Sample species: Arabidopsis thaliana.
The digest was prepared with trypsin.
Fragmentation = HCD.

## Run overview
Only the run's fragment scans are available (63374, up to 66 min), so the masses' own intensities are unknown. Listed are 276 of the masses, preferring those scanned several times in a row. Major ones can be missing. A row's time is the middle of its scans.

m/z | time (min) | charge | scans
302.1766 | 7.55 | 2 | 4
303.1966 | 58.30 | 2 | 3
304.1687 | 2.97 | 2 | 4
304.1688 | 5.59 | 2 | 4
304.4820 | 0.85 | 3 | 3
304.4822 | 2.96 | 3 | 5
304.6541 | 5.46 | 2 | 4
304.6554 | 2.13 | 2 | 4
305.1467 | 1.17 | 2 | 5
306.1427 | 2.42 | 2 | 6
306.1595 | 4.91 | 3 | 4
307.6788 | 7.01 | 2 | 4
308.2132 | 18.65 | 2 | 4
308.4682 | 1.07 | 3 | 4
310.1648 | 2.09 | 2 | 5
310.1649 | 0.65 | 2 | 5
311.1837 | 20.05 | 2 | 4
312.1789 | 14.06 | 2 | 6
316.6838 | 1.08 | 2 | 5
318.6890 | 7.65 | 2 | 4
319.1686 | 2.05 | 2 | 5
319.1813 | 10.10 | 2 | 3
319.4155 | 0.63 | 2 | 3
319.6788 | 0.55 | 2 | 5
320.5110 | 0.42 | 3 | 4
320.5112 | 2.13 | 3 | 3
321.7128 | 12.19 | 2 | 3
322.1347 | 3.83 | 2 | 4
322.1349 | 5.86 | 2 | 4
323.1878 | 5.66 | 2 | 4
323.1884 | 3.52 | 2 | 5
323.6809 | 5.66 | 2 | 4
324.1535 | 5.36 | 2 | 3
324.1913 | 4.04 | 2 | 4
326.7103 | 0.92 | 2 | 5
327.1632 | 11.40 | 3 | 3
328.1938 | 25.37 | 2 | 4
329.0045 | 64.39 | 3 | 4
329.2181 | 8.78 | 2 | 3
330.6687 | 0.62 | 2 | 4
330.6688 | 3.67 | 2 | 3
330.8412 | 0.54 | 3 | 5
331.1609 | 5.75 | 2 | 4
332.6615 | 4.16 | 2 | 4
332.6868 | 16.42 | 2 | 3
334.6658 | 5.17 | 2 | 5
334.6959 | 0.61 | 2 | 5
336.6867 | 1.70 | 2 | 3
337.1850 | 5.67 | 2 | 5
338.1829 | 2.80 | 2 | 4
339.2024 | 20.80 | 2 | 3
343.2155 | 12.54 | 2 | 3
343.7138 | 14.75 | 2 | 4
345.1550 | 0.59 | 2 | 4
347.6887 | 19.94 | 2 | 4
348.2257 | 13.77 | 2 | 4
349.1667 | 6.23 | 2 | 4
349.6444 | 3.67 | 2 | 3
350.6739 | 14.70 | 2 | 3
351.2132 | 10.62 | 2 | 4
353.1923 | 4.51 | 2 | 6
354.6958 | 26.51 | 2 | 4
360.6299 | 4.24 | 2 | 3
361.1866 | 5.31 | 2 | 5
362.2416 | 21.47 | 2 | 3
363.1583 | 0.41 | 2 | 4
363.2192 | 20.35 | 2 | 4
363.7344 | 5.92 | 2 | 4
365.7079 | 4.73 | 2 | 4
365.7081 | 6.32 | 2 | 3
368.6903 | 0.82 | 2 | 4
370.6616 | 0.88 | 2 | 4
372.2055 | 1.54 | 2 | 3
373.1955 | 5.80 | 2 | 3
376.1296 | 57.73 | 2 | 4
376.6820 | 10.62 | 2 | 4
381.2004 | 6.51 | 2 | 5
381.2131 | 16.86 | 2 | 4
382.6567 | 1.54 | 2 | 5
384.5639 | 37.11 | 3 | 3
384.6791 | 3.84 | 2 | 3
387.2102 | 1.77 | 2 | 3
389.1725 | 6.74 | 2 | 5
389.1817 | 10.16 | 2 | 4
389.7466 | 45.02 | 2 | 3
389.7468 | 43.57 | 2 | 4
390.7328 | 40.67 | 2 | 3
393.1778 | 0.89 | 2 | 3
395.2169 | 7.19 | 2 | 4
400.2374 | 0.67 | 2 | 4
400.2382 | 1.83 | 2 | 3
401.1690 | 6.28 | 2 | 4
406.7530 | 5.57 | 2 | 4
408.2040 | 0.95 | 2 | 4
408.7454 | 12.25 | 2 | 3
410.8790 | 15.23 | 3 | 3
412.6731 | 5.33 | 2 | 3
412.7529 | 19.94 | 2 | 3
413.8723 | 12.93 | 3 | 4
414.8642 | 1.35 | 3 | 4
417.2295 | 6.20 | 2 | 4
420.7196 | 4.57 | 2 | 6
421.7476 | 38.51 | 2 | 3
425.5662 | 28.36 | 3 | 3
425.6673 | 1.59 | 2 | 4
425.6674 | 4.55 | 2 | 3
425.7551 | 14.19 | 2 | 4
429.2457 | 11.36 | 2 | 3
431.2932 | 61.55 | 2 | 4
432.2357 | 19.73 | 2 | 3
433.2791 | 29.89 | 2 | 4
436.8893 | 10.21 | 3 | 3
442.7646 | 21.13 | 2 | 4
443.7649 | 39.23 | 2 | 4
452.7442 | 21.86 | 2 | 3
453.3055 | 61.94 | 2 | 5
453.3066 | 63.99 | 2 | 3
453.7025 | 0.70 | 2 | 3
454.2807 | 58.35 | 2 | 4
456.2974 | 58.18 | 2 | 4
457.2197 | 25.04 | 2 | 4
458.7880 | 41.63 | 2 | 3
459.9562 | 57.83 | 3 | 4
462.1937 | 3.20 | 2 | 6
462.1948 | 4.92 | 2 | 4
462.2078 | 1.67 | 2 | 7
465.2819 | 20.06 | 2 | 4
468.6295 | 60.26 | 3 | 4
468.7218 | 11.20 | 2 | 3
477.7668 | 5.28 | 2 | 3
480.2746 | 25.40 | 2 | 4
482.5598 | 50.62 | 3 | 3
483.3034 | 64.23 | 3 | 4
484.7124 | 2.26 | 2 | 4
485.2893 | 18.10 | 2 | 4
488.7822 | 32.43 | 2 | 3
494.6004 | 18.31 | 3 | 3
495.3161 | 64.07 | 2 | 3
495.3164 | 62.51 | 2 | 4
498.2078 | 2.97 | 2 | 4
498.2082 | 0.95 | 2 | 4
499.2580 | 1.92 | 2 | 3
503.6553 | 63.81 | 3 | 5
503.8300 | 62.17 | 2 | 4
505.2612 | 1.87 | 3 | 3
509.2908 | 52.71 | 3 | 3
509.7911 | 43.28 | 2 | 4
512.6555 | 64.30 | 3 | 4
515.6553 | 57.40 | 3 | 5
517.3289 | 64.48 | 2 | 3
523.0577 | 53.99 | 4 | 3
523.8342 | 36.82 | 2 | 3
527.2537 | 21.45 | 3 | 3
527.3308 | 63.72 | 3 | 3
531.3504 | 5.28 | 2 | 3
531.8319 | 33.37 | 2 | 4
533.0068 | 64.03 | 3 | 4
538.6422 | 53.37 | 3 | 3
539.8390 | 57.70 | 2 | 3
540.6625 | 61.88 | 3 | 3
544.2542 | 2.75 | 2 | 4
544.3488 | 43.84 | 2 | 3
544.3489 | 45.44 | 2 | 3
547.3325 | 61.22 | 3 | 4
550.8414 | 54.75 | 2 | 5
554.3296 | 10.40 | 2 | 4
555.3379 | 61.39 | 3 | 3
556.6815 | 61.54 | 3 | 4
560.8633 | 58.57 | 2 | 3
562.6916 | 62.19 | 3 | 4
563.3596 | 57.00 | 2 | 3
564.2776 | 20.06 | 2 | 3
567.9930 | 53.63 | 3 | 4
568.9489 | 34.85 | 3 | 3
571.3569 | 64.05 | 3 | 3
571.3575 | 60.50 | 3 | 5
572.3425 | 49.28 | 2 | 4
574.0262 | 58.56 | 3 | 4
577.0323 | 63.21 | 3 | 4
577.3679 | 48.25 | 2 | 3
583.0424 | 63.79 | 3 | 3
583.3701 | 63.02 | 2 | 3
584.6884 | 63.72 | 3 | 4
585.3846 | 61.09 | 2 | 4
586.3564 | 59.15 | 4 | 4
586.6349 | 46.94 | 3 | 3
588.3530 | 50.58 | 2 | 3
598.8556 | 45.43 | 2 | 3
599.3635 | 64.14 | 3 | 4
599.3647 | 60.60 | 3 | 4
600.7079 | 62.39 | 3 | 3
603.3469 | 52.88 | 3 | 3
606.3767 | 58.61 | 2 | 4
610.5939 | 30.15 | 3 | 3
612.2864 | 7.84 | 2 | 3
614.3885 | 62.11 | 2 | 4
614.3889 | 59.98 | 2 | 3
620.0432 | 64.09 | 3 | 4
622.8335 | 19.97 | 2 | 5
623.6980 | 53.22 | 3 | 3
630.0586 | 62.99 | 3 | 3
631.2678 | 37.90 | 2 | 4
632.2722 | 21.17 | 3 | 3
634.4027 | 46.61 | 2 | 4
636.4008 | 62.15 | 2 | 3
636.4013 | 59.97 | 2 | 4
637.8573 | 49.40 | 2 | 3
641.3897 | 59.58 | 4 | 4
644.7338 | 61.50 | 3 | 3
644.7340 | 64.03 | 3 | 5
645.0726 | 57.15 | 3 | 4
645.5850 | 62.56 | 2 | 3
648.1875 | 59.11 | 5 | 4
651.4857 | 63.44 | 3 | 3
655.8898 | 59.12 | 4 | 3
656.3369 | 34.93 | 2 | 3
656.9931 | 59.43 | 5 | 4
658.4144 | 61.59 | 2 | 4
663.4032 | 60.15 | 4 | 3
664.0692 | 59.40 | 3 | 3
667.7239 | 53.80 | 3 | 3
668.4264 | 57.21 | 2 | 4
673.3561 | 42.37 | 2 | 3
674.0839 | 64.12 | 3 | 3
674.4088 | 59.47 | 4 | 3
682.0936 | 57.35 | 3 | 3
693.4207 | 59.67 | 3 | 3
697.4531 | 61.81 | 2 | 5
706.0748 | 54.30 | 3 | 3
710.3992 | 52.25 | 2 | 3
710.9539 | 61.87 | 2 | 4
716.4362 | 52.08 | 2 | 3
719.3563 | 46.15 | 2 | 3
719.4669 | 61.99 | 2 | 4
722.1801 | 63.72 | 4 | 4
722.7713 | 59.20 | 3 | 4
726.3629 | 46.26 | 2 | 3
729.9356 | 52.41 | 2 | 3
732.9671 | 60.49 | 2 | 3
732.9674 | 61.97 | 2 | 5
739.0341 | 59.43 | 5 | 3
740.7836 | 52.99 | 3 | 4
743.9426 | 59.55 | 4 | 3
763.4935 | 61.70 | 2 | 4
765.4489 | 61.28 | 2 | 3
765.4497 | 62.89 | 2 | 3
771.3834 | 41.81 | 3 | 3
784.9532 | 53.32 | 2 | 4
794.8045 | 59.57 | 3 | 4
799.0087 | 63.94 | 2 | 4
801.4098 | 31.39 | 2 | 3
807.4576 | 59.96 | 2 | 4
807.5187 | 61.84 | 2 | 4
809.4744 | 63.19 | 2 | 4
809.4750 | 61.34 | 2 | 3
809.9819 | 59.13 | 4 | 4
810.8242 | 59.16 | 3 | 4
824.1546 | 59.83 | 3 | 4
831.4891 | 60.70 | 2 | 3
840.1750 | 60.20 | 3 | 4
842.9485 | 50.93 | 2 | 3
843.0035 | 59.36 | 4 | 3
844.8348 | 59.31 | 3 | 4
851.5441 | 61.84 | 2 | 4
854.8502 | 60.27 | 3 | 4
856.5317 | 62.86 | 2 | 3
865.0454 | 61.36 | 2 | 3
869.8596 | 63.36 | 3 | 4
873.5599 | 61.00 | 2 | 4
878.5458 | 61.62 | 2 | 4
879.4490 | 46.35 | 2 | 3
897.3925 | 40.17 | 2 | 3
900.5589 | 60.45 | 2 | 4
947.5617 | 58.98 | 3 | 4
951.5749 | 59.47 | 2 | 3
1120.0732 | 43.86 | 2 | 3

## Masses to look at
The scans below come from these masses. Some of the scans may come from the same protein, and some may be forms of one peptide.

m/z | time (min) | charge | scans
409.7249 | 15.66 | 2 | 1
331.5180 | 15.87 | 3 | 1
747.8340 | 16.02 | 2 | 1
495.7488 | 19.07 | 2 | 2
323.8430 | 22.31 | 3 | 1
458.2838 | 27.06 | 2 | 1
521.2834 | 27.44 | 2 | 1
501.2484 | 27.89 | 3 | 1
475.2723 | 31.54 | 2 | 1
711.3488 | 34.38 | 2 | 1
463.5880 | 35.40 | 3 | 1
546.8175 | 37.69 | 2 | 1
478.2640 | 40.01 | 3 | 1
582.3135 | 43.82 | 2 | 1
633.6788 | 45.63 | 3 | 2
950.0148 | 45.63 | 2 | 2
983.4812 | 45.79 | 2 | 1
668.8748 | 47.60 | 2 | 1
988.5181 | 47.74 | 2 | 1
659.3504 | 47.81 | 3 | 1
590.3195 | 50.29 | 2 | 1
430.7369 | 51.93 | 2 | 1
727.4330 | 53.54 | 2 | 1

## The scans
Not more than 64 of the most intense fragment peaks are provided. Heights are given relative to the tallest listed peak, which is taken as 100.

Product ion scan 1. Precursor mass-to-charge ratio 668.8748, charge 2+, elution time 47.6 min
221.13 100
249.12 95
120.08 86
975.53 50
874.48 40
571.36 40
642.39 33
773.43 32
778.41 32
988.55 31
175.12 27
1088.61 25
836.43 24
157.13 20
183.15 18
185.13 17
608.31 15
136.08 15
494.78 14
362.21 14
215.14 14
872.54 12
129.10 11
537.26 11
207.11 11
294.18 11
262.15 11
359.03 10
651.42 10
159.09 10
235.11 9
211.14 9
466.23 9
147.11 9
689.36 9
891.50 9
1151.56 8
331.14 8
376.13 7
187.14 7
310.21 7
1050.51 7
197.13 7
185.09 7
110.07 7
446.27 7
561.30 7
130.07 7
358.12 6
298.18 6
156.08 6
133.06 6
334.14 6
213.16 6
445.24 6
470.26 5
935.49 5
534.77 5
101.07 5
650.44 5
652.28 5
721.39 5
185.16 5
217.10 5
Leading candidate: TFLTTMAPVISR (0.90)
From: E3 ubiquitin-protein ligase UPL2 (UPL2, Q8H0T4) (or a close relative)
Annotated peaks: imm(F) at 120.08 | y_1 at 175.12 | internal VI-CO at 185.16 | internal LT-CO at 187.14 | internal PV at 197.13 | internal VI at 213.16 | internal LT at 215.14 | a_2 at 221.13 | b_2 at 249.12 | y_2 at 262.15 | internal PVI at 310.21 | b_3 at 362.21 | b_4-H2O at 445.24 | y_5 at 571.36 | y_6 at 642.39 | y_7 at 773.43 | y_8 at 874.48 | y_9 at 975.53 | y_10 at 1088.61
Probably co-isolated: FSNPIGLAAGFDK (2+, m/z 668.84): y_1 at 147.11 | b_2 at 235.11 | y_4 at 466.23 | y_5 at 537.26 | y_6 at 608.31 | y_7 at 721.39 | y_8 at 778.41 | y_9 at 891.50 | y_10 at 988.55

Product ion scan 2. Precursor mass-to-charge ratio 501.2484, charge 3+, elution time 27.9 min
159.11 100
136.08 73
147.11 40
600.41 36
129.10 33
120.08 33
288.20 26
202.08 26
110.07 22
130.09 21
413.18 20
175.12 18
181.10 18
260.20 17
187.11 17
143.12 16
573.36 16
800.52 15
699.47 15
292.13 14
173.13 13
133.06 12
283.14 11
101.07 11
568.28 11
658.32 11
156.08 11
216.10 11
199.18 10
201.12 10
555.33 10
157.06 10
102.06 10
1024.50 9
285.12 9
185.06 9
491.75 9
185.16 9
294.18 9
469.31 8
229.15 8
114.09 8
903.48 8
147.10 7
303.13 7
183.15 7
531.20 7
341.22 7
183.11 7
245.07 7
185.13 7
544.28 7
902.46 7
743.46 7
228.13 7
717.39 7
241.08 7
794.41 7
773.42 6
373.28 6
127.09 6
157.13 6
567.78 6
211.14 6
Leading candidate: SVYQTEHLSYFK (0.99)
From: E3 ubiquitin-protein ligase UPL2 (UPL2, Q8H0T4) (or a close relative)
Annotated peaks: imm(Q) at 101.07 | imm(E) at 102.06 | imm(H) at 110.07 | imm(F) at 120.08 | y_1-H2O at 129.10 | y_1-NH3 at 130.09 | imm(Y) at 136.08 | y_1 at 147.11 | a_2 at 159.11 | b_2 at 187.11 | y_2 at 294.18 | y_4 at 544.28 | y_9-H2O²⁺ at 567.78 | y_9-NH3²⁺ at 568.28 | y_10²⁺ at 658.32 | y_6 at 794.41 | y_8 at 1024.50

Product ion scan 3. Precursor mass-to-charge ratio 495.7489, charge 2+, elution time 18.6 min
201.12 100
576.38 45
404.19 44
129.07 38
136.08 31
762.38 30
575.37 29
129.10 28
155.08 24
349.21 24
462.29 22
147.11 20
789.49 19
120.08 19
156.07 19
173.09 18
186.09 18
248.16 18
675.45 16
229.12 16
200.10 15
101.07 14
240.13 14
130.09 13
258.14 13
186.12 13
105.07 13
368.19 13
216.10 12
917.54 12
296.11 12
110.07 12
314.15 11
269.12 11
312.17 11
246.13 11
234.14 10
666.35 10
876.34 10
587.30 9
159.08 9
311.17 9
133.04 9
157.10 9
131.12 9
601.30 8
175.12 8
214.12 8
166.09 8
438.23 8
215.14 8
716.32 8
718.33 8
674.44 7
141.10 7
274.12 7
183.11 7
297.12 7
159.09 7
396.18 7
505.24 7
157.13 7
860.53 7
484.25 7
Leading candidate: DISGLTPC[Carbamidomethyl]K (0.98)
From: Photosystem I reaction center subunit III, chloroplastic (PSAF, Q9SHE8)
Annotated peaks: y_1-H2O at 129.10 | y_1-NH3 at 130.09 | imm(C(cam)) at 133.04 | y_1 at 147.11 | a_2 at 201.12 | b_2 at 229.12 | internal ISG-H2O at 240.13 | internal ISG at 258.14 | y_3 at 404.19 | y_8²⁺ at 438.23 | y_4 at 505.24 | b_6 at 587.30 | y_5-NH3 at 601.30 | b_7-H2O at 666.35 | y_7 at 762.38

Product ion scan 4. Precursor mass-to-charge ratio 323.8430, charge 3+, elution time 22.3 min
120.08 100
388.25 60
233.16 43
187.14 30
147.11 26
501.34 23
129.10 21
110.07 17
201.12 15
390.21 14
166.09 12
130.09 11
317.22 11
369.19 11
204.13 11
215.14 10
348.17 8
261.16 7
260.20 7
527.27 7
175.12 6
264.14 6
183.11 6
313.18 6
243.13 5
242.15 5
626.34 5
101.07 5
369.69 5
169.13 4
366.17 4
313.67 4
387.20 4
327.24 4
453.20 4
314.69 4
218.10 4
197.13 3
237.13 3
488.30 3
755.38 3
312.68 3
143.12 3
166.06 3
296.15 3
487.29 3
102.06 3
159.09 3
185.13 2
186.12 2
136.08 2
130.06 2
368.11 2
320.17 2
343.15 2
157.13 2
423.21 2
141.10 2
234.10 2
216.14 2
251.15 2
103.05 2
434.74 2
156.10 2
Leading candidate: TLEVHWGK (0.99)
From: Superoxide dismutase [Fe] 3, chloroplastic (FSD3, Q9FMX0)
Annotated peaks: imm(E) at 102.06 | imm(H) at 110.07 | y_1-H2O at 129.10 | y_1-NH3 at 130.09 | y_1 at 147.11 | imm(W) at 159.09 | y_2-H2O at 186.12 | a_2 at 187.14 | b_2-H2O at 197.13 | y_2 at 204.13 | b_2 at 215.14 | b_2 iso1 at 216.14 | y_4²⁺ at 264.14 | y_5²⁺ at 313.67 | internal EVH-H2O at 348.17 | internal EVH at 366.17 | y_6-H2O²⁺ at 369.19 | y_3 at 390.21 | internal VHW at 423.21 | y_7²⁺ at 434.74 | y_4 at 527.27 | y_5 at 626.34 | y_6 at 755.38

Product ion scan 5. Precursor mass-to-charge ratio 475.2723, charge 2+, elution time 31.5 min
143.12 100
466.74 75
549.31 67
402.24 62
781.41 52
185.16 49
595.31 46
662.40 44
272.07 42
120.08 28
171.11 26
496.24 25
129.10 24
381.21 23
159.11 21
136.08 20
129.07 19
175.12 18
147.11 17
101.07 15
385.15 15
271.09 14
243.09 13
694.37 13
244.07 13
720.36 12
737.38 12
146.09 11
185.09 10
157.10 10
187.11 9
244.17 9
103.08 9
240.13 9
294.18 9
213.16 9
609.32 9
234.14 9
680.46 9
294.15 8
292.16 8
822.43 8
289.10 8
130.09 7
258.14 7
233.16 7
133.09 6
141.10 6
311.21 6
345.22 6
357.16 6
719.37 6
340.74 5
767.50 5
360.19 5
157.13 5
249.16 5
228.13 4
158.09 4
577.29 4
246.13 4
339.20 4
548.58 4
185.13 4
Leading candidate: LVQLDFSK (0.99)
From: E3 ubiquitin-protein ligase UPL2 (UPL2, Q8H0T4) (or a close relative)
Annotated peaks: imm(Q) at 101.07 | imm(F) at 120.08 | y_1-H2O at 129.10 | y_1-NH3 at 130.09 | y_1 at 147.11 | a_2 at 185.16 | b_2 at 213.16 | y_2 at 234.14 | y_6-H2O²⁺ at 360.19 | y_3 at 381.21 | y_4 at 496.24 | y_5 at 609.32 | y_6-H2O at 719.37 | y_6-NH3 at 720.36 | y_6 at 737.38
Probably co-isolated: QC[Carbamidomethyl]LFGGLR (2+, m/z 475.75): y_1 at 175.12 | b_2 at 289.10 | y_3 at 345.22 | y_4 at 402.24 | y_5 at 549.31 | y_6 at 662.40 | y_7 at 822.43

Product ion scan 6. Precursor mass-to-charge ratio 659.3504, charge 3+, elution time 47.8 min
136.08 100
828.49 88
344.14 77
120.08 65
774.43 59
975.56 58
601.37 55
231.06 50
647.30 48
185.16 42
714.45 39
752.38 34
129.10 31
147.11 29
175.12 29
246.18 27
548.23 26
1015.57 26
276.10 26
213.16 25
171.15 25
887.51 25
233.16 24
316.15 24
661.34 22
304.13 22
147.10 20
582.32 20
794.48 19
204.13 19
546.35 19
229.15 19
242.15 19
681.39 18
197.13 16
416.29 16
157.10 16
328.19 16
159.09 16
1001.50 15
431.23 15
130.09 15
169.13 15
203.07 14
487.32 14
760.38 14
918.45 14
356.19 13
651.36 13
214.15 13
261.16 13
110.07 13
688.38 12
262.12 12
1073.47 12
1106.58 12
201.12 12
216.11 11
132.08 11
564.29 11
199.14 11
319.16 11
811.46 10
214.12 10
Leading candidate: VPTNGLVLYTGTIVNDDGK (0.99)
From: Eukaryotic peptide chain release factor subunit 1-2 (ERF1-2, Q9LPV8)
Annotated peaks: y_1-H2O at 129.10 | y_1-NH3 at 130.09 | imm(Y) at 136.08 | y_1 at 147.11 | a_2 at 169.13 | b_2 at 197.13 | y_2 at 204.13 | y_3 at 319.16 | y_5 at 548.23 | b_6 at 582.32 | y_6 at 647.30 | b_7 at 681.39 | y_7 at 760.38 | b_8 at 794.48 | y_9 at 918.45

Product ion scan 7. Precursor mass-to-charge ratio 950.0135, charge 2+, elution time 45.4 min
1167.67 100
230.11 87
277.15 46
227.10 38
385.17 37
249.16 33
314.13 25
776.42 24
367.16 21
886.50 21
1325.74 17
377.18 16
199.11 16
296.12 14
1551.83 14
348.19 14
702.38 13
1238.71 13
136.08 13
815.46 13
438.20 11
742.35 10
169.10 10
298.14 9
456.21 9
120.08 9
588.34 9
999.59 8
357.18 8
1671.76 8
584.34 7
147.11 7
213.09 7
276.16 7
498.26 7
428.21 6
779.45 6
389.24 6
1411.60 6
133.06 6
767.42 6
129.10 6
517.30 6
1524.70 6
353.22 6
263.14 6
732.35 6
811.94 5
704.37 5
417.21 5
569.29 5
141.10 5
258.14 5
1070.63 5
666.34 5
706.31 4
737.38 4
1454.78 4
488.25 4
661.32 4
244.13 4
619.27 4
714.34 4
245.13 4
Leading candidate: LYAPESAPALALNAQIEK (0.99)
From: Photosystem I reaction center subunit III, chloroplastic (PSAF, Q9SHE8)
Annotated peaks: y_1-H2O at 129.10 | imm(Y) at 136.08 | internal AP-CO at 141.10 | y_1 at 147.11 | internal AP at 169.10 | internal PE-CO at 199.11 | internal PE at 227.10 | a_2 at 249.16 | y_2-H2O at 258.14 | y_2 at 276.16 | b_2 at 277.15 | internal PES-H2O at 296.12 | internal APE at 298.14 | internal PES at 314.13 | b_3 at 348.19 | internal APAL at 353.22 | internal APES at 385.17 | y_3 at 389.24 | y_4 at 517.30 | y_11²⁺ at 584.34 | y_5 at 588.34 | b_6 at 661.32 | y_6 at 702.38 | b_7-H2O at 714.34 | b_7 at 732.35 | y_15-H2O²⁺ at 767.42 | y_15²⁺ at 776.42 | y_16²⁺ at 811.94 | y_7 at 815.46 | y_8 at 886.50 | y_9 at 999.59 | y_10 at 1070.63 | y_11 at 1167.67 | y_12 at 1238.71 | y_13 at 1325.74 | y_14 at 1454.78 | y_15 at 1551.83

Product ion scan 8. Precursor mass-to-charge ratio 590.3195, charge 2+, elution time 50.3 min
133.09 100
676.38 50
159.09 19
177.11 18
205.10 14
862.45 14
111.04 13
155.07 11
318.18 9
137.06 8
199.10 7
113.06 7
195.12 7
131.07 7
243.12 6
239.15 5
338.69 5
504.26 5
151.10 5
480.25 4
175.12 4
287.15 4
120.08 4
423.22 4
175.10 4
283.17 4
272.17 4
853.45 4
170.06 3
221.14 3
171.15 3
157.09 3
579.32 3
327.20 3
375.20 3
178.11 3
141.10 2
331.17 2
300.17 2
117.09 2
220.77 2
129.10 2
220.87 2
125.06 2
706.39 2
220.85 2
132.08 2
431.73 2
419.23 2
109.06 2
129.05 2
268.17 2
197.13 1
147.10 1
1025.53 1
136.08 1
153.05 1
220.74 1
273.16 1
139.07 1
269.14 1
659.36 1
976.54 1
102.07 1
Leading candidate: GFIWPVAAYR (0.99)
From: Photosystem I reaction center subunit III, chloroplastic (PSAF, Q9SHE8)
Annotated peaks: imm(F) at 120.08 | imm(Y) at 136.08 | imm(W) at 159.09 | y_1 at 175.12 | b_2 at 205.10 | internal PVA at 268.17 | b_3-H2O at 300.17 | b_3 at 318.18 | y_6²⁺ at 338.69 | y_7-NH3²⁺ at 423.22 | y_7²⁺ at 431.73 | y_4 at 480.25 | b_4 at 504.26 | y_5 at 579.32 | y_6 at 676.38 | y_7 at 862.45

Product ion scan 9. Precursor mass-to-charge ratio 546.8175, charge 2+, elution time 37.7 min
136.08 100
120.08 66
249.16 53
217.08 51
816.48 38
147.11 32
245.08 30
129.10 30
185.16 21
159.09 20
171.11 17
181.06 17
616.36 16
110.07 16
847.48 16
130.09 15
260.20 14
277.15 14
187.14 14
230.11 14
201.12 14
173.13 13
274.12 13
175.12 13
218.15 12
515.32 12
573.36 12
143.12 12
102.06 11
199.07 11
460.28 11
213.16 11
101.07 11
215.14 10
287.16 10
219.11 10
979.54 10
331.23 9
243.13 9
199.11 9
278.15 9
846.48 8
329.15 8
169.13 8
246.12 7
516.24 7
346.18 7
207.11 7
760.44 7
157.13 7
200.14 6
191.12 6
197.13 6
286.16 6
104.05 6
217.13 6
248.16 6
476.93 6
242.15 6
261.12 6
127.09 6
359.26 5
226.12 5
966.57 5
Leading candidate: IYSLAGEVLK (0.99)
From: E3 ubiquitin-protein ligase UPL2 (UPL2, Q8H0T4) (or a close relative)
Annotated peaks: imm(E) at 102.06 | y_1-H2O at 129.10 | y_1-NH3 at 130.09 | imm(Y) at 136.08 | y_1 at 147.11 | internal LAG at 242.15 | a_2 at 249.16 | y_2 at 260.20 | b_2 at 277.15 | b_3-H2O at 346.18 | y_3 at 359.26 | y_6 at 616.36 | y_8 at 816.48 | y_9 at 979.54

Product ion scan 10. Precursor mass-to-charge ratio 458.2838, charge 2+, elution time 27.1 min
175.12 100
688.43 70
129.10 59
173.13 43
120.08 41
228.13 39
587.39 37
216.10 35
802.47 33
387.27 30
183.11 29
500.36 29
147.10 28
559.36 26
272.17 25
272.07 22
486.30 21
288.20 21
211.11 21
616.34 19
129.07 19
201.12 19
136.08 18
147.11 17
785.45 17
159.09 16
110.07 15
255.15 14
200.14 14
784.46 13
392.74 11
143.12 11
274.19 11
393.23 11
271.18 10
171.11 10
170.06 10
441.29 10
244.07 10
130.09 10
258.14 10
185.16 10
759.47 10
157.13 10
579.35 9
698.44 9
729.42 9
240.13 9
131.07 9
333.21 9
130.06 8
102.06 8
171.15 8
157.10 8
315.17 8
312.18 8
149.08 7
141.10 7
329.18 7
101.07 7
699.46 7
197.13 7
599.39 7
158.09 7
Leading candidate: LNTSILVR (0.99)
From: Metallo-beta-lactamase domain-containing protein (AN1_LOCUS12735, A0A654F6W7)
Annotated peaks: y_1-NH3 at 158.09 | y_1 at 175.12 | a_2 at 200.14 | b_2-NH3 at 211.11 | b_2 at 228.13 | y_2 at 274.19 | b_3 at 329.18 | y_3 at 387.27 | y_7-H2O²⁺ at 392.74 | y_4 at 500.36 | y_5 at 587.39 | y_6 at 688.43 | y_7-H2O at 784.46 | y_7-NH3 at 785.45 | y_7 at 802.47

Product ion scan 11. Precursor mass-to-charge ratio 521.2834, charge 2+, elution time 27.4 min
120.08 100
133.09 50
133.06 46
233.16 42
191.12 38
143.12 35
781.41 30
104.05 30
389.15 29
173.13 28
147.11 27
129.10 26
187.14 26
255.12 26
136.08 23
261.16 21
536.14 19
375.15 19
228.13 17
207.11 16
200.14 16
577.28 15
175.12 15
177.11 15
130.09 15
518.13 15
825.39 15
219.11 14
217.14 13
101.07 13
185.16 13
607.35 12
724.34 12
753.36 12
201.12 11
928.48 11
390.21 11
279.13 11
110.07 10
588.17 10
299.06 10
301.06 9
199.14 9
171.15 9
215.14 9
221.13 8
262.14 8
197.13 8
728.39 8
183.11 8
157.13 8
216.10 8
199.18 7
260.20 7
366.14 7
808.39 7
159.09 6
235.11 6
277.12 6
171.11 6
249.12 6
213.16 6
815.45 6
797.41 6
Leading candidate: IFSSPSYLK (0.99)
From: E3 ubiquitin-protein ligase UPL2 (UPL2, Q8H0T4)
Annotated peaks: imm(F) at 120.08 | y_1-H2O at 129.10 | y_1-NH3 at 130.09 | imm(Y) at 136.08 | y_1 at 147.11 | a_2 at 233.16 | y_2 at 260.20 | b_2 at 261.16 | y_5 at 607.35 | y_7 at 781.41 | y_8 at 928.48

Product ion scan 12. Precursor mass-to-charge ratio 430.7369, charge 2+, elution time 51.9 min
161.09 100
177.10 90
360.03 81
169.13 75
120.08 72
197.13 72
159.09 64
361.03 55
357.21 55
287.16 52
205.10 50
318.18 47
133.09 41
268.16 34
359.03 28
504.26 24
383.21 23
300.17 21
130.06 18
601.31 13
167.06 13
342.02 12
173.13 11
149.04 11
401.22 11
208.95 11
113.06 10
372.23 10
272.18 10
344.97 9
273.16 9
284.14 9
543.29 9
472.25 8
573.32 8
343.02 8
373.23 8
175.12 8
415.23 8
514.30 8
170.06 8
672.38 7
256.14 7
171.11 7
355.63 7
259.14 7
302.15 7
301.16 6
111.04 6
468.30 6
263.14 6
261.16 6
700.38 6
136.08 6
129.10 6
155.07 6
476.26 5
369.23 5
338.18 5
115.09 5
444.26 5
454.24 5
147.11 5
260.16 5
Against scan 8, this peptide measures about 319.17 Da lighter. Shared peaks include scan 8's b_2, b_3 and b_4. Shifted by that mass: scan 8's y_4 to 161.09 (y_2 here), y_5 to 260.16 (y_3 here), y_6 to 357.21 (y_4 here), y_7 to 543.29 (y_5 here).
Leading candidate: GFIWPVAA (0.95)
From: Photosystem I reaction center subunit III, chloroplastic (PSAF, Q9SHE8)
Annotated peaks: imm(F) at 120.08 | imm(W) at 159.09 | y_2 at 161.09 | internal PV-CO at 169.13 | internal VA at 171.11 | a_2 at 177.10 | internal PV at 197.13 | b_2 at 205.10 | internal WP-CO at 256.14 | y_3 at 260.16 | internal FI at 261.16 | internal PVA at 268.16 | internal WP at 284.14 | b_3-H2O at 300.17 | b_3 at 318.18 | y_4 at 357.21 | internal WPV at 383.21 | internal WPVA at 454.24 | a_4 at 476.26 | b_4 at 504.26 | y_5 at 543.29 | a_5 at 573.32 | b_5 at 601.31 | a_6 at 672.38 | b_6 at 700.38

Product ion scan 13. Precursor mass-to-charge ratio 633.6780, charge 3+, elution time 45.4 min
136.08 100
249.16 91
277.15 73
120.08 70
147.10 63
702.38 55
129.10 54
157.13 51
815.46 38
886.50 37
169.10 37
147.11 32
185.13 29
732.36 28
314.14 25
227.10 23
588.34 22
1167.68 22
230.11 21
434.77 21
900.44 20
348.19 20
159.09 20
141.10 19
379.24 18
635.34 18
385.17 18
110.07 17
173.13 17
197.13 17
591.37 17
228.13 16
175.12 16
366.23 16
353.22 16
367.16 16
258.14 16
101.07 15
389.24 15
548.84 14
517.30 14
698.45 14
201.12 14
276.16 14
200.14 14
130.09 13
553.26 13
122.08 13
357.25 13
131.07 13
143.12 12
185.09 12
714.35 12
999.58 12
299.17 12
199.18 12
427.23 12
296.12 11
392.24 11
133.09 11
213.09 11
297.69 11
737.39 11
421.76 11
The same neutral mass as scan 7, in a different charge state and at about the same time. Shared peaks include scan 7's y_3, y_4, y_5, y_6, y_7, y_8, y_9 and y_11.
Leading candidate: LYAPESAPALALNAQIEK (0.99)
From: Photosystem I reaction center subunit III, chloroplastic (PSAF, Q9SHE8)
Annotated peaks: imm(Q) at 101.07 | y_1-H2O at 129.10 | y_1-NH3 at 130.09 | imm(Y) at 136.08 | internal AP-CO at 141.10 | y_1 at 147.11 | internal AL-CO at 157.13 | internal AP at 169.10 | internal AL at 185.13 | internal LN-CO at 200.14 | internal PE at 227.10 | internal LN at 228.13 | a_2 at 249.16 | y_2-H2O at 258.14 | y_2 at 276.16 | b_2 at 277.15 | internal ALN at 299.17 | b_3 at 348.19 | internal APAL at 353.22 | internal APES at 385.17 | y_3 at 389.24 | internal LNAQ at 427.23 | y_4 at 517.30 | internal PESAPA at 553.26 | y_5 at 588.34 | y_6 at 702.38 | b_7-H2O at 714.35 | b_7 at 732.36 | y_7 at 815.46 | y_8 at 886.50 | b_9 at 900.44 | y_9 at 999.58 | y_11 at 1167.68

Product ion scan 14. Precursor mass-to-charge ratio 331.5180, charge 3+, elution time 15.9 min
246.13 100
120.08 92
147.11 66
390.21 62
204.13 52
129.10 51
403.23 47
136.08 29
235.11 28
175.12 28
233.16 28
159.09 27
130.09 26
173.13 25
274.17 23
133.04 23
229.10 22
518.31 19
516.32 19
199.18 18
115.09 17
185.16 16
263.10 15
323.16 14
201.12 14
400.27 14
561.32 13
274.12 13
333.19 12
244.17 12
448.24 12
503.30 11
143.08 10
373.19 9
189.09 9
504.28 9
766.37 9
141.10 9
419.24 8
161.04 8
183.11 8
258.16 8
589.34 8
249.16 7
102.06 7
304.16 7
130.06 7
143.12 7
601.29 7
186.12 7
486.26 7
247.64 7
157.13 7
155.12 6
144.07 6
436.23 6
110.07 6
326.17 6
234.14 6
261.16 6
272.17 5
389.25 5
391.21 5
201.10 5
Leading candidate: LIDFDNKK (0.99)
From: E3 ubiquitin-protein ligase UPL2 (UPL2, Q8H0T4) (or a close relative)
Annotated peaks: imm(F) at 120.08 | y_1-H2O at 129.10 | y_1-NH3 at 130.09 | y_1 at 147.11 | a_2 at 199.18 | y_5²⁺ at 326.17 | y_3 at 389.25 | y_4-H2O at 486.26 | y_4 at 504.28 | y_6 at 766.37

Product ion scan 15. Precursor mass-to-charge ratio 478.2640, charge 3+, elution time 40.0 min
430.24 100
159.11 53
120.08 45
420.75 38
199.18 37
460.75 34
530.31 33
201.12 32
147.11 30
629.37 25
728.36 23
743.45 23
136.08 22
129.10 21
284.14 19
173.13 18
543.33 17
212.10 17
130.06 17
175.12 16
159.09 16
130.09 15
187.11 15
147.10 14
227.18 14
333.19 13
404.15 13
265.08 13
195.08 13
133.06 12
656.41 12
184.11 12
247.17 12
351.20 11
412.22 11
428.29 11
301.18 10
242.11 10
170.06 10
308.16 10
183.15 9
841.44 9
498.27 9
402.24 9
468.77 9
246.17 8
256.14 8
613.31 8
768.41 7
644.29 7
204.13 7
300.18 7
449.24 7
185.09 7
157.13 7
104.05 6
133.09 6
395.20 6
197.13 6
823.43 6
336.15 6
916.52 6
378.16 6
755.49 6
Leading candidate: SVSTAASSLVQNLR (0.90)
From: Furry (F13G24.260, Q9SD78)
Annotated peaks: a_2 at 159.11 | y_1 at 175.12 | b_2 at 187.11 | y_3 at 402.24 | y_4 at 530.31 | y_5 at 629.37 | y_8 at 916.52
Probably co-isolated: NPSLLPWK (2+, m/z 477.77): y_1 at 147.11 | b_2 at 212.10 | y_2 at 333.19 | y_3 at 430.24 | y_4 at 543.33 | y_5 at 656.41 | y_6 at 743.45

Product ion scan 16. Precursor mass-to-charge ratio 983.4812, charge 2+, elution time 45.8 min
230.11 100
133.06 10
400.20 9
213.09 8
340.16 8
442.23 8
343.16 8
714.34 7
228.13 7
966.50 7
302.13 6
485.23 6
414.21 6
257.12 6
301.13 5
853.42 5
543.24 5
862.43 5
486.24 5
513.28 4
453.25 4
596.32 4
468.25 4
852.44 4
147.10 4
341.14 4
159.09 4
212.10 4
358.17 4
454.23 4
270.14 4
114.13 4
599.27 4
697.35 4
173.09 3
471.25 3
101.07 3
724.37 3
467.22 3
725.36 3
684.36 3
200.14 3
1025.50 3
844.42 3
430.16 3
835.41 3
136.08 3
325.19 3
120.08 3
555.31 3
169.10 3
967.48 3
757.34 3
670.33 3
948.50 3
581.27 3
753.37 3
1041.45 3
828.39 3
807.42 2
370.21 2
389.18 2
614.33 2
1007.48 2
Leading candidate: TAELATQFYINPATSQPN (0.99)
From: Eukaryotic peptide chain release factor subunit 1-2 (ERF1-2, Q9LPV8) (or a close relative)
Annotated peaks: imm(Q) at 101.07 | imm(F) at 120.08 | y_1 at 133.06 | imm(Y) at 136.08 | internal PA at 169.10 | b_2 at 173.09 | internal IN-CO at 200.14 | y_2-H2O at 212.10 | y_2-NH3 at 213.09 | internal IN at 228.13 | y_2 at 230.11 | internal PAT at 270.14 | b_3 at 302.13 | internal INP at 325.19 | y_3-H2O at 340.16 | y_3-NH3 at 341.14 | y_3 at 358.17 | y_6-H2O at 599.27 | b_7-H2O at 697.35 | y_7 at 714.34 | y_8 at 828.39 | b_8-H2O at 844.42 | b_8 at 862.43 | b_9-H2O at 1007.48

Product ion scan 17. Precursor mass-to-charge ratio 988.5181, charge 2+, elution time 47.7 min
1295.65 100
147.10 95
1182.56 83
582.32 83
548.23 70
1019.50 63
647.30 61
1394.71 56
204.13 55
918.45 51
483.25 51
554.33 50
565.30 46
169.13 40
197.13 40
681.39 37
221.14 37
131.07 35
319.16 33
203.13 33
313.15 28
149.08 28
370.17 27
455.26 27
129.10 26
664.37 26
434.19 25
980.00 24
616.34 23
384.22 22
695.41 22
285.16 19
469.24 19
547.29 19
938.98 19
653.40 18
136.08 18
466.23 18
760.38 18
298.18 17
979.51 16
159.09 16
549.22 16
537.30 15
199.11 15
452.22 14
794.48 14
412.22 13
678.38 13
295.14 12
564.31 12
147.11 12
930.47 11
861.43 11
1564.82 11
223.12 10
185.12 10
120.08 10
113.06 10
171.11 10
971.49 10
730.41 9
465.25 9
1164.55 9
The same neutral mass as scan 6, in a different charge state and at about the same time. Shared peaks include scan 6's b_8, y_1, y_2, y_3, y_5, y_6, y_7 and y_9.
Leading candidate: VPTNGLVLYTGTIVNDDGK (0.99)
From: Eukaryotic peptide chain release factor subunit 1-2 (ERF1-2, Q9LPV8)
Annotated peaks: y_1-H2O at 129.10 | imm(Y) at 136.08 | y_1 at 147.11 | a_2 at 169.13 | internal GL at 171.11 | b_2 at 197.13 | internal PT at 199.11 | y_2 at 204.13 | internal NGL at 285.16 | internal PTN-H2O at 295.14 | b_3 at 298.18 | internal PTN at 313.15 | y_3 at 319.16 | internal PTNG at 370.17 | a_4 at 384.22 | b_4 at 412.22 | y_4 at 434.19 | b_5-NH3 at 452.22 | b_5 at 469.24 | internal PTNGL at 483.25 | y_5 at 548.23 | a_6 at 554.33 | b_6-H2O at 564.31 | b_6-NH3 at 565.30 | b_6 at 582.32 | y_6 at 647.30 | b_7-NH3 at 664.37 | b_7 at 681.39 | y_7 at 760.38 | b_8 at 794.48 | y_8 at 861.43 | y_9 at 918.45 | y_18-NH3²⁺ at 930.47 | y_18²⁺ at 938.98 | parent-H2O²⁺ at 979.51 | parent-NH3²⁺ at 980.00 | y_10 at 1019.50 | y_11-H2O at 1164.55 | y_11 at 1182.56 | y_12 at 1295.65 | y_13 at 1394.71 | y_15 at 1564.82

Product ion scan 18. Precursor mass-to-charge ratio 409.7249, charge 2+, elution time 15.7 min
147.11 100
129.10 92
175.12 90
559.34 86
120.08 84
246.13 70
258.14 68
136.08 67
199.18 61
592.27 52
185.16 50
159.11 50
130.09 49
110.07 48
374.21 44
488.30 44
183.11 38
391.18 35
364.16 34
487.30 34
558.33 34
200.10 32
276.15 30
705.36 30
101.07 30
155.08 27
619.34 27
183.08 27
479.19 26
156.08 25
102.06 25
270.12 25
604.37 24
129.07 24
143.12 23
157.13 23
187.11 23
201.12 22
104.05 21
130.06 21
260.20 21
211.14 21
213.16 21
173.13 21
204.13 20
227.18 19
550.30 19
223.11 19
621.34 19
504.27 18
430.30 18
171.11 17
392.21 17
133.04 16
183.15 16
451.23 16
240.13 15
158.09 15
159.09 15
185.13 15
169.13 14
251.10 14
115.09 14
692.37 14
Leading candidate: LIGC[Carbamidomethyl]VEK (0.40); else ILIDC[Carbamidomethyl]GK (0.15); else LLLDC[Carbamidomethyl]GK (0.15)
Annotated peaks for the first candidate: imm(E) at 102.06 | y_1-H2O at 129.10 | y_1-NH3 at 130.09 | imm(C(cam)) at 133.04 | y_1 at 147.11 | a_2 at 199.18 | b_2 at 227.18 | y_2-H2O at 258.14 | y_2 at 276.15 | y_5 at 592.27 | y_6 at 705.36

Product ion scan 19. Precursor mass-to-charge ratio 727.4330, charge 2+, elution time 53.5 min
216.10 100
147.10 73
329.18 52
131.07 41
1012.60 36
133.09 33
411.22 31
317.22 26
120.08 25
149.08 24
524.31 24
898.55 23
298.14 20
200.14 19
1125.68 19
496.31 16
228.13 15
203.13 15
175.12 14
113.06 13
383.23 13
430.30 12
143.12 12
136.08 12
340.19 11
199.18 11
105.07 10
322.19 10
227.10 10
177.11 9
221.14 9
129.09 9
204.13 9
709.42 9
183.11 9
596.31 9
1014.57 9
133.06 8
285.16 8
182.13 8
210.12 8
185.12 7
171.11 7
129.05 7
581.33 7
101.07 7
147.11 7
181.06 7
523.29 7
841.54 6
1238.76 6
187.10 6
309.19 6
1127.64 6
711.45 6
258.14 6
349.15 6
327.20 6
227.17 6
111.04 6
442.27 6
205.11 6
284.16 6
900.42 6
Leading candidate: SQLLNGLPPLVFR (0.99)
From: E3 ubiquitin-protein ligase UPL2 (UPL2, Q8H0T4) (or a close relative)
Annotated peaks: imm(Q) at 101.07 | imm(F) at 120.08 | y_1 at 175.12 | b_2 at 216.10 | internal LNG at 285.16 | y_2 at 322.19 | b_3 at 329.18 | b_4 at 442.27 | b_6-NH3 at 596.31 | y_7 at 841.54 | y_8 at 898.55 | y_9 at 1012.60 | y_10 at 1125.68 | y_11 at 1238.76

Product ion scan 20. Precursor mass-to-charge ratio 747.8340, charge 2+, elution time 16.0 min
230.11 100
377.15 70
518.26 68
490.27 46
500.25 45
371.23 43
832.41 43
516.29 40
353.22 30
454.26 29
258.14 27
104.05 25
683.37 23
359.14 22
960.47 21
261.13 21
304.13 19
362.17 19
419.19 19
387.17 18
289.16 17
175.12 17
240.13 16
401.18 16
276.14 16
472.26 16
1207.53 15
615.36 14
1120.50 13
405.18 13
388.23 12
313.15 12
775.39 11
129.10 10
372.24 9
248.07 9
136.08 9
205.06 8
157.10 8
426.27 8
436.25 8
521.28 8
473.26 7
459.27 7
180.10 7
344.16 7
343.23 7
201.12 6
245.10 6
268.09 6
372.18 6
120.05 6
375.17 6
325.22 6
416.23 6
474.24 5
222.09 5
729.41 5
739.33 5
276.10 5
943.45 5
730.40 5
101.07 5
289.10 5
Leading candidate: VGMSC[Carbamidomethyl]QGC[Carbamidomethyl]VGAVNR (0.99)
From: Copper transport protein CCH (CCH, O82089)
Annotated peaks: imm(Q) at 101.07 | imm(M) at 104.05 | a_2 at 129.10 | b_2 at 157.10 | y_1 at 175.12 | internal GMS at 276.10 | y_2 at 289.16 | b_4 at 375.17 | y_3 at 388.23 | y_4 at 459.27 | y_5 at 516.29 | y_6 at 615.36 | parent-NH3²⁺ at 739.33 | y_7 at 775.39 | y_8 at 832.41 | y_9-NH3 at 943.45 | y_9 at 960.47 | y_10 at 1120.50 | y_11 at 1207.53

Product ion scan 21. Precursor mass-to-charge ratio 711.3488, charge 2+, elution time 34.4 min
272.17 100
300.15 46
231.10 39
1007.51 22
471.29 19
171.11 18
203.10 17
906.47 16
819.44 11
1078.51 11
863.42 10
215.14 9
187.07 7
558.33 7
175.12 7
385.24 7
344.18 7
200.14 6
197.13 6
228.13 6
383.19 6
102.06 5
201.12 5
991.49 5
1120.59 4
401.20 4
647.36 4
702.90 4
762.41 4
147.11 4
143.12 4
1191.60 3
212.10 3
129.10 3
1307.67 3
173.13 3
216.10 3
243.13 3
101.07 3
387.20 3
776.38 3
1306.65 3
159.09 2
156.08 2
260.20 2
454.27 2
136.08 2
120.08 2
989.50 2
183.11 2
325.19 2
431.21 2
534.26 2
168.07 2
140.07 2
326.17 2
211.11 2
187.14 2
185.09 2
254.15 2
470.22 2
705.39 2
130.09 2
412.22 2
Leading candidate: TELSQSELFDPR (0.99)
From: Eukaryotic peptide chain release factor subunit 1-2 (ERF1-2, Q9LPV8) (or a close relative)
Annotated peaks: imm(Q) at 101.07 | imm(E) at 102.06 | imm(F) at 120.08 | internal LS-CO at 173.13 | y_1 at 175.12 | internal LS-H2O at 183.11 | internal LS at 201.12 | a_2 at 203.10 | internal EL-CO at 215.14 | internal SQ at 216.10 | b_2 at 231.10 | internal EL at 243.13 | y_2 at 272.17 | b_3-H2O at 326.17 | b_3 at 344.18 | y_3 at 387.20 | b_4 at 431.21 | y_4 at 534.26 | y_5 at 647.36 | y_6 at 776.38 | y_7 at 863.42 | y_8 at 991.49 | y_9 at 1078.51 | y_10 at 1191.60

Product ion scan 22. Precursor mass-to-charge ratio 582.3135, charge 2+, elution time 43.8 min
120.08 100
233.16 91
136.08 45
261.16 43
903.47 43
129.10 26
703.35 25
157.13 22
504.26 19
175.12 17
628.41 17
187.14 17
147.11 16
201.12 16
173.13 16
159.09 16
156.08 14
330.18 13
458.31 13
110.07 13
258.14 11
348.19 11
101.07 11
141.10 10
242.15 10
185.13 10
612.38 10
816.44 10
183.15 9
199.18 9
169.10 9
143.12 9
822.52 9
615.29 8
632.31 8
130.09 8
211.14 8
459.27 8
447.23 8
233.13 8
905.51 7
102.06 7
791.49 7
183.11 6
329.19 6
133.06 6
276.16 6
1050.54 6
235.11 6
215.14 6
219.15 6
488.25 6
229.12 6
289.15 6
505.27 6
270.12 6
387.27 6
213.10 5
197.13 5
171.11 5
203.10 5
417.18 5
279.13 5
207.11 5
Leading candidate: LFSLAQGWGGK (0.99)
From: E3 ubiquitin-protein ligase UPL2 (UPL2, Q8H0T4) (or a close relative)
Annotated peaks: imm(Q) at 101.07 | imm(F) at 120.08 | y_1-H2O at 129.10 | y_1-NH3 at 130.09 | y_1 at 147.11 | internal LA-CO at 157.13 | imm(W) at 159.09 | internal SL-CO at 173.13 | internal SL-H2O at 183.11 | internal LA at 185.13 | internal SL at 201.12 | internal FS-CO at 207.11 | a_2 at 233.16 | internal FS at 235.11 | b_2 at 261.16 | b_3-H2O at 330.18 | b_3 at 348.19 | y_4 at 447.23 | y_5 at 504.26 | y_6-NH3 at 615.29 | y_6 at 632.31 | y_7 at 703.35 | y_8 at 816.44 | b_8 at 903.47 | y_10 at 1050.54

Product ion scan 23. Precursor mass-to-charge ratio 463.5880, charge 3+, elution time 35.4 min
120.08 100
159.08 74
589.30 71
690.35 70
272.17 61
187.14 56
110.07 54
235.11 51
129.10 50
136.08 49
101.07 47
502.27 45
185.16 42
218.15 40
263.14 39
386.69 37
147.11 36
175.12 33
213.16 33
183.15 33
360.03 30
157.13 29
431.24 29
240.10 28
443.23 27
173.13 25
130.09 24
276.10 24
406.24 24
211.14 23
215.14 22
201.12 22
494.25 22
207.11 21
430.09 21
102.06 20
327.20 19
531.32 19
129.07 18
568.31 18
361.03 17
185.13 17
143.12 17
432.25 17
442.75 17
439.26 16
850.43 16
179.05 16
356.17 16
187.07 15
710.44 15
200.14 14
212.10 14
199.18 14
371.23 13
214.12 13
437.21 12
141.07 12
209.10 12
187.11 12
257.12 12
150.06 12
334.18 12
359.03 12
Leading candidate: QSVLSAITSAQQR (0.90)
From: Eukaryotic peptide chain release factor subunit 1-2 (ERF1-2, Q9LPV8) (or a close relative)
Annotated peaks: a_1 at 101.07 | y_1 at 175.12 | y_3 at 431.24 | y_4 at 502.27 | b_6-H2O at 568.31 | y_5 at 589.30 | y_6 at 690.35

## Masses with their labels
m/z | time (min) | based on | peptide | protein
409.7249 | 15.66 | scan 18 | LIGC[Carbamidomethyl]VEK (only a guess) | -
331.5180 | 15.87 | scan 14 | LIDFDNKK | UPL2 (or a close relative)
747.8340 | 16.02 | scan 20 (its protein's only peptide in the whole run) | VGMSC[Carbamidomethyl]QGC[Carbamidomethyl]VGAVNR | CCH (rests on one peptide)
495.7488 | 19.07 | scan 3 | DISGLTPC[Carbamidomethyl]K | PSAF
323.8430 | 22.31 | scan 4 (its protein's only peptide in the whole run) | TLEVHWGK | FSD3 (rests on one peptide)
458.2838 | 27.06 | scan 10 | LNTSILVR | Metallo-beta-lactamase domain-containing protein (A0A654F6W7)
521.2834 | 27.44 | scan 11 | IFSSPSYLK | UPL2
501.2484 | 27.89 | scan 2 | SVYQTEHLSYFK | UPL2 (or a close relative)
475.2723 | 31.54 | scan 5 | LVQLDFSK | UPL2 (or a close relative)
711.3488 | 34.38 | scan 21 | TELSQSELFDPR | ERF1-2 (or a close relative)
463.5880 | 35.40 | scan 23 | QSVLSAITSAQQR | ERF1-2 (or a close relative)
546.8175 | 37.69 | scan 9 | IYSLAGEVLK | UPL2 (or a close relative)
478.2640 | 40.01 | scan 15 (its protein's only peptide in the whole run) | SVSTAASSLVQNLR | F13G24.260 (rests on one peptide)
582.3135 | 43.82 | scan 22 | LFSLAQGWGGK | UPL2 (or a close relative)
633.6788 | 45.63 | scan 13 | LYAPESAPALALNAQIEK | PSAF
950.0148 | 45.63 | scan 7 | LYAPESAPALALNAQIEK | PSAF
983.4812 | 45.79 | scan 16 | TAELATQFYINPATSQPN | ERF1-2 (or a close relative)
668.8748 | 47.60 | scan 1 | TFLTTMAPVISR | UPL2 (or a close relative)
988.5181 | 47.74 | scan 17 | VPTNGLVLYTGTIVNDDGK | ERF1-2
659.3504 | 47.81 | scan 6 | VPTNGLVLYTGTIVNDDGK | ERF1-2
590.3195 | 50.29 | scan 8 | GFIWPVAAYR | PSAF
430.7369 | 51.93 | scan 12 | GFIWPVAA | PSAF
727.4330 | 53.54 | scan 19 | SQLLNGLPPLVFR | UPL2 (or a close relative)

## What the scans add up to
- Scans 1, 2, 5, 9, 11, 14, 19 and 22: 8 peptides of E3 ubiquitin-protein ligase UPL2 (UPL2, Q8H0T4). These scans cover residues 156-166, 617-625, 1411-1418, 1656-1667, 2852-2864, 3027-3036, 3270-3277 and 3375-3386 of its 3658 residues. 7 of the peptides could also come from a close relative.
- Scans 3, 7, 8, 12 and 13: 4 peptides of Photosystem I reaction center subunit III, chloroplastic (PSAF, Q9SHE8). These scans cover residues 68-76, 98-115 and 200-209 of its 221 residues.
- Scans 6, 16, 17, 21 and 23: 4 peptides of Eukaryotic peptide chain release factor subunit 1-2 (ERF1-2, Q9LPV8). These scans cover residues 66-78, 85-103, 202-219 and 233-244 of its 434 residues. 3 of the peptides could also come from a close relative.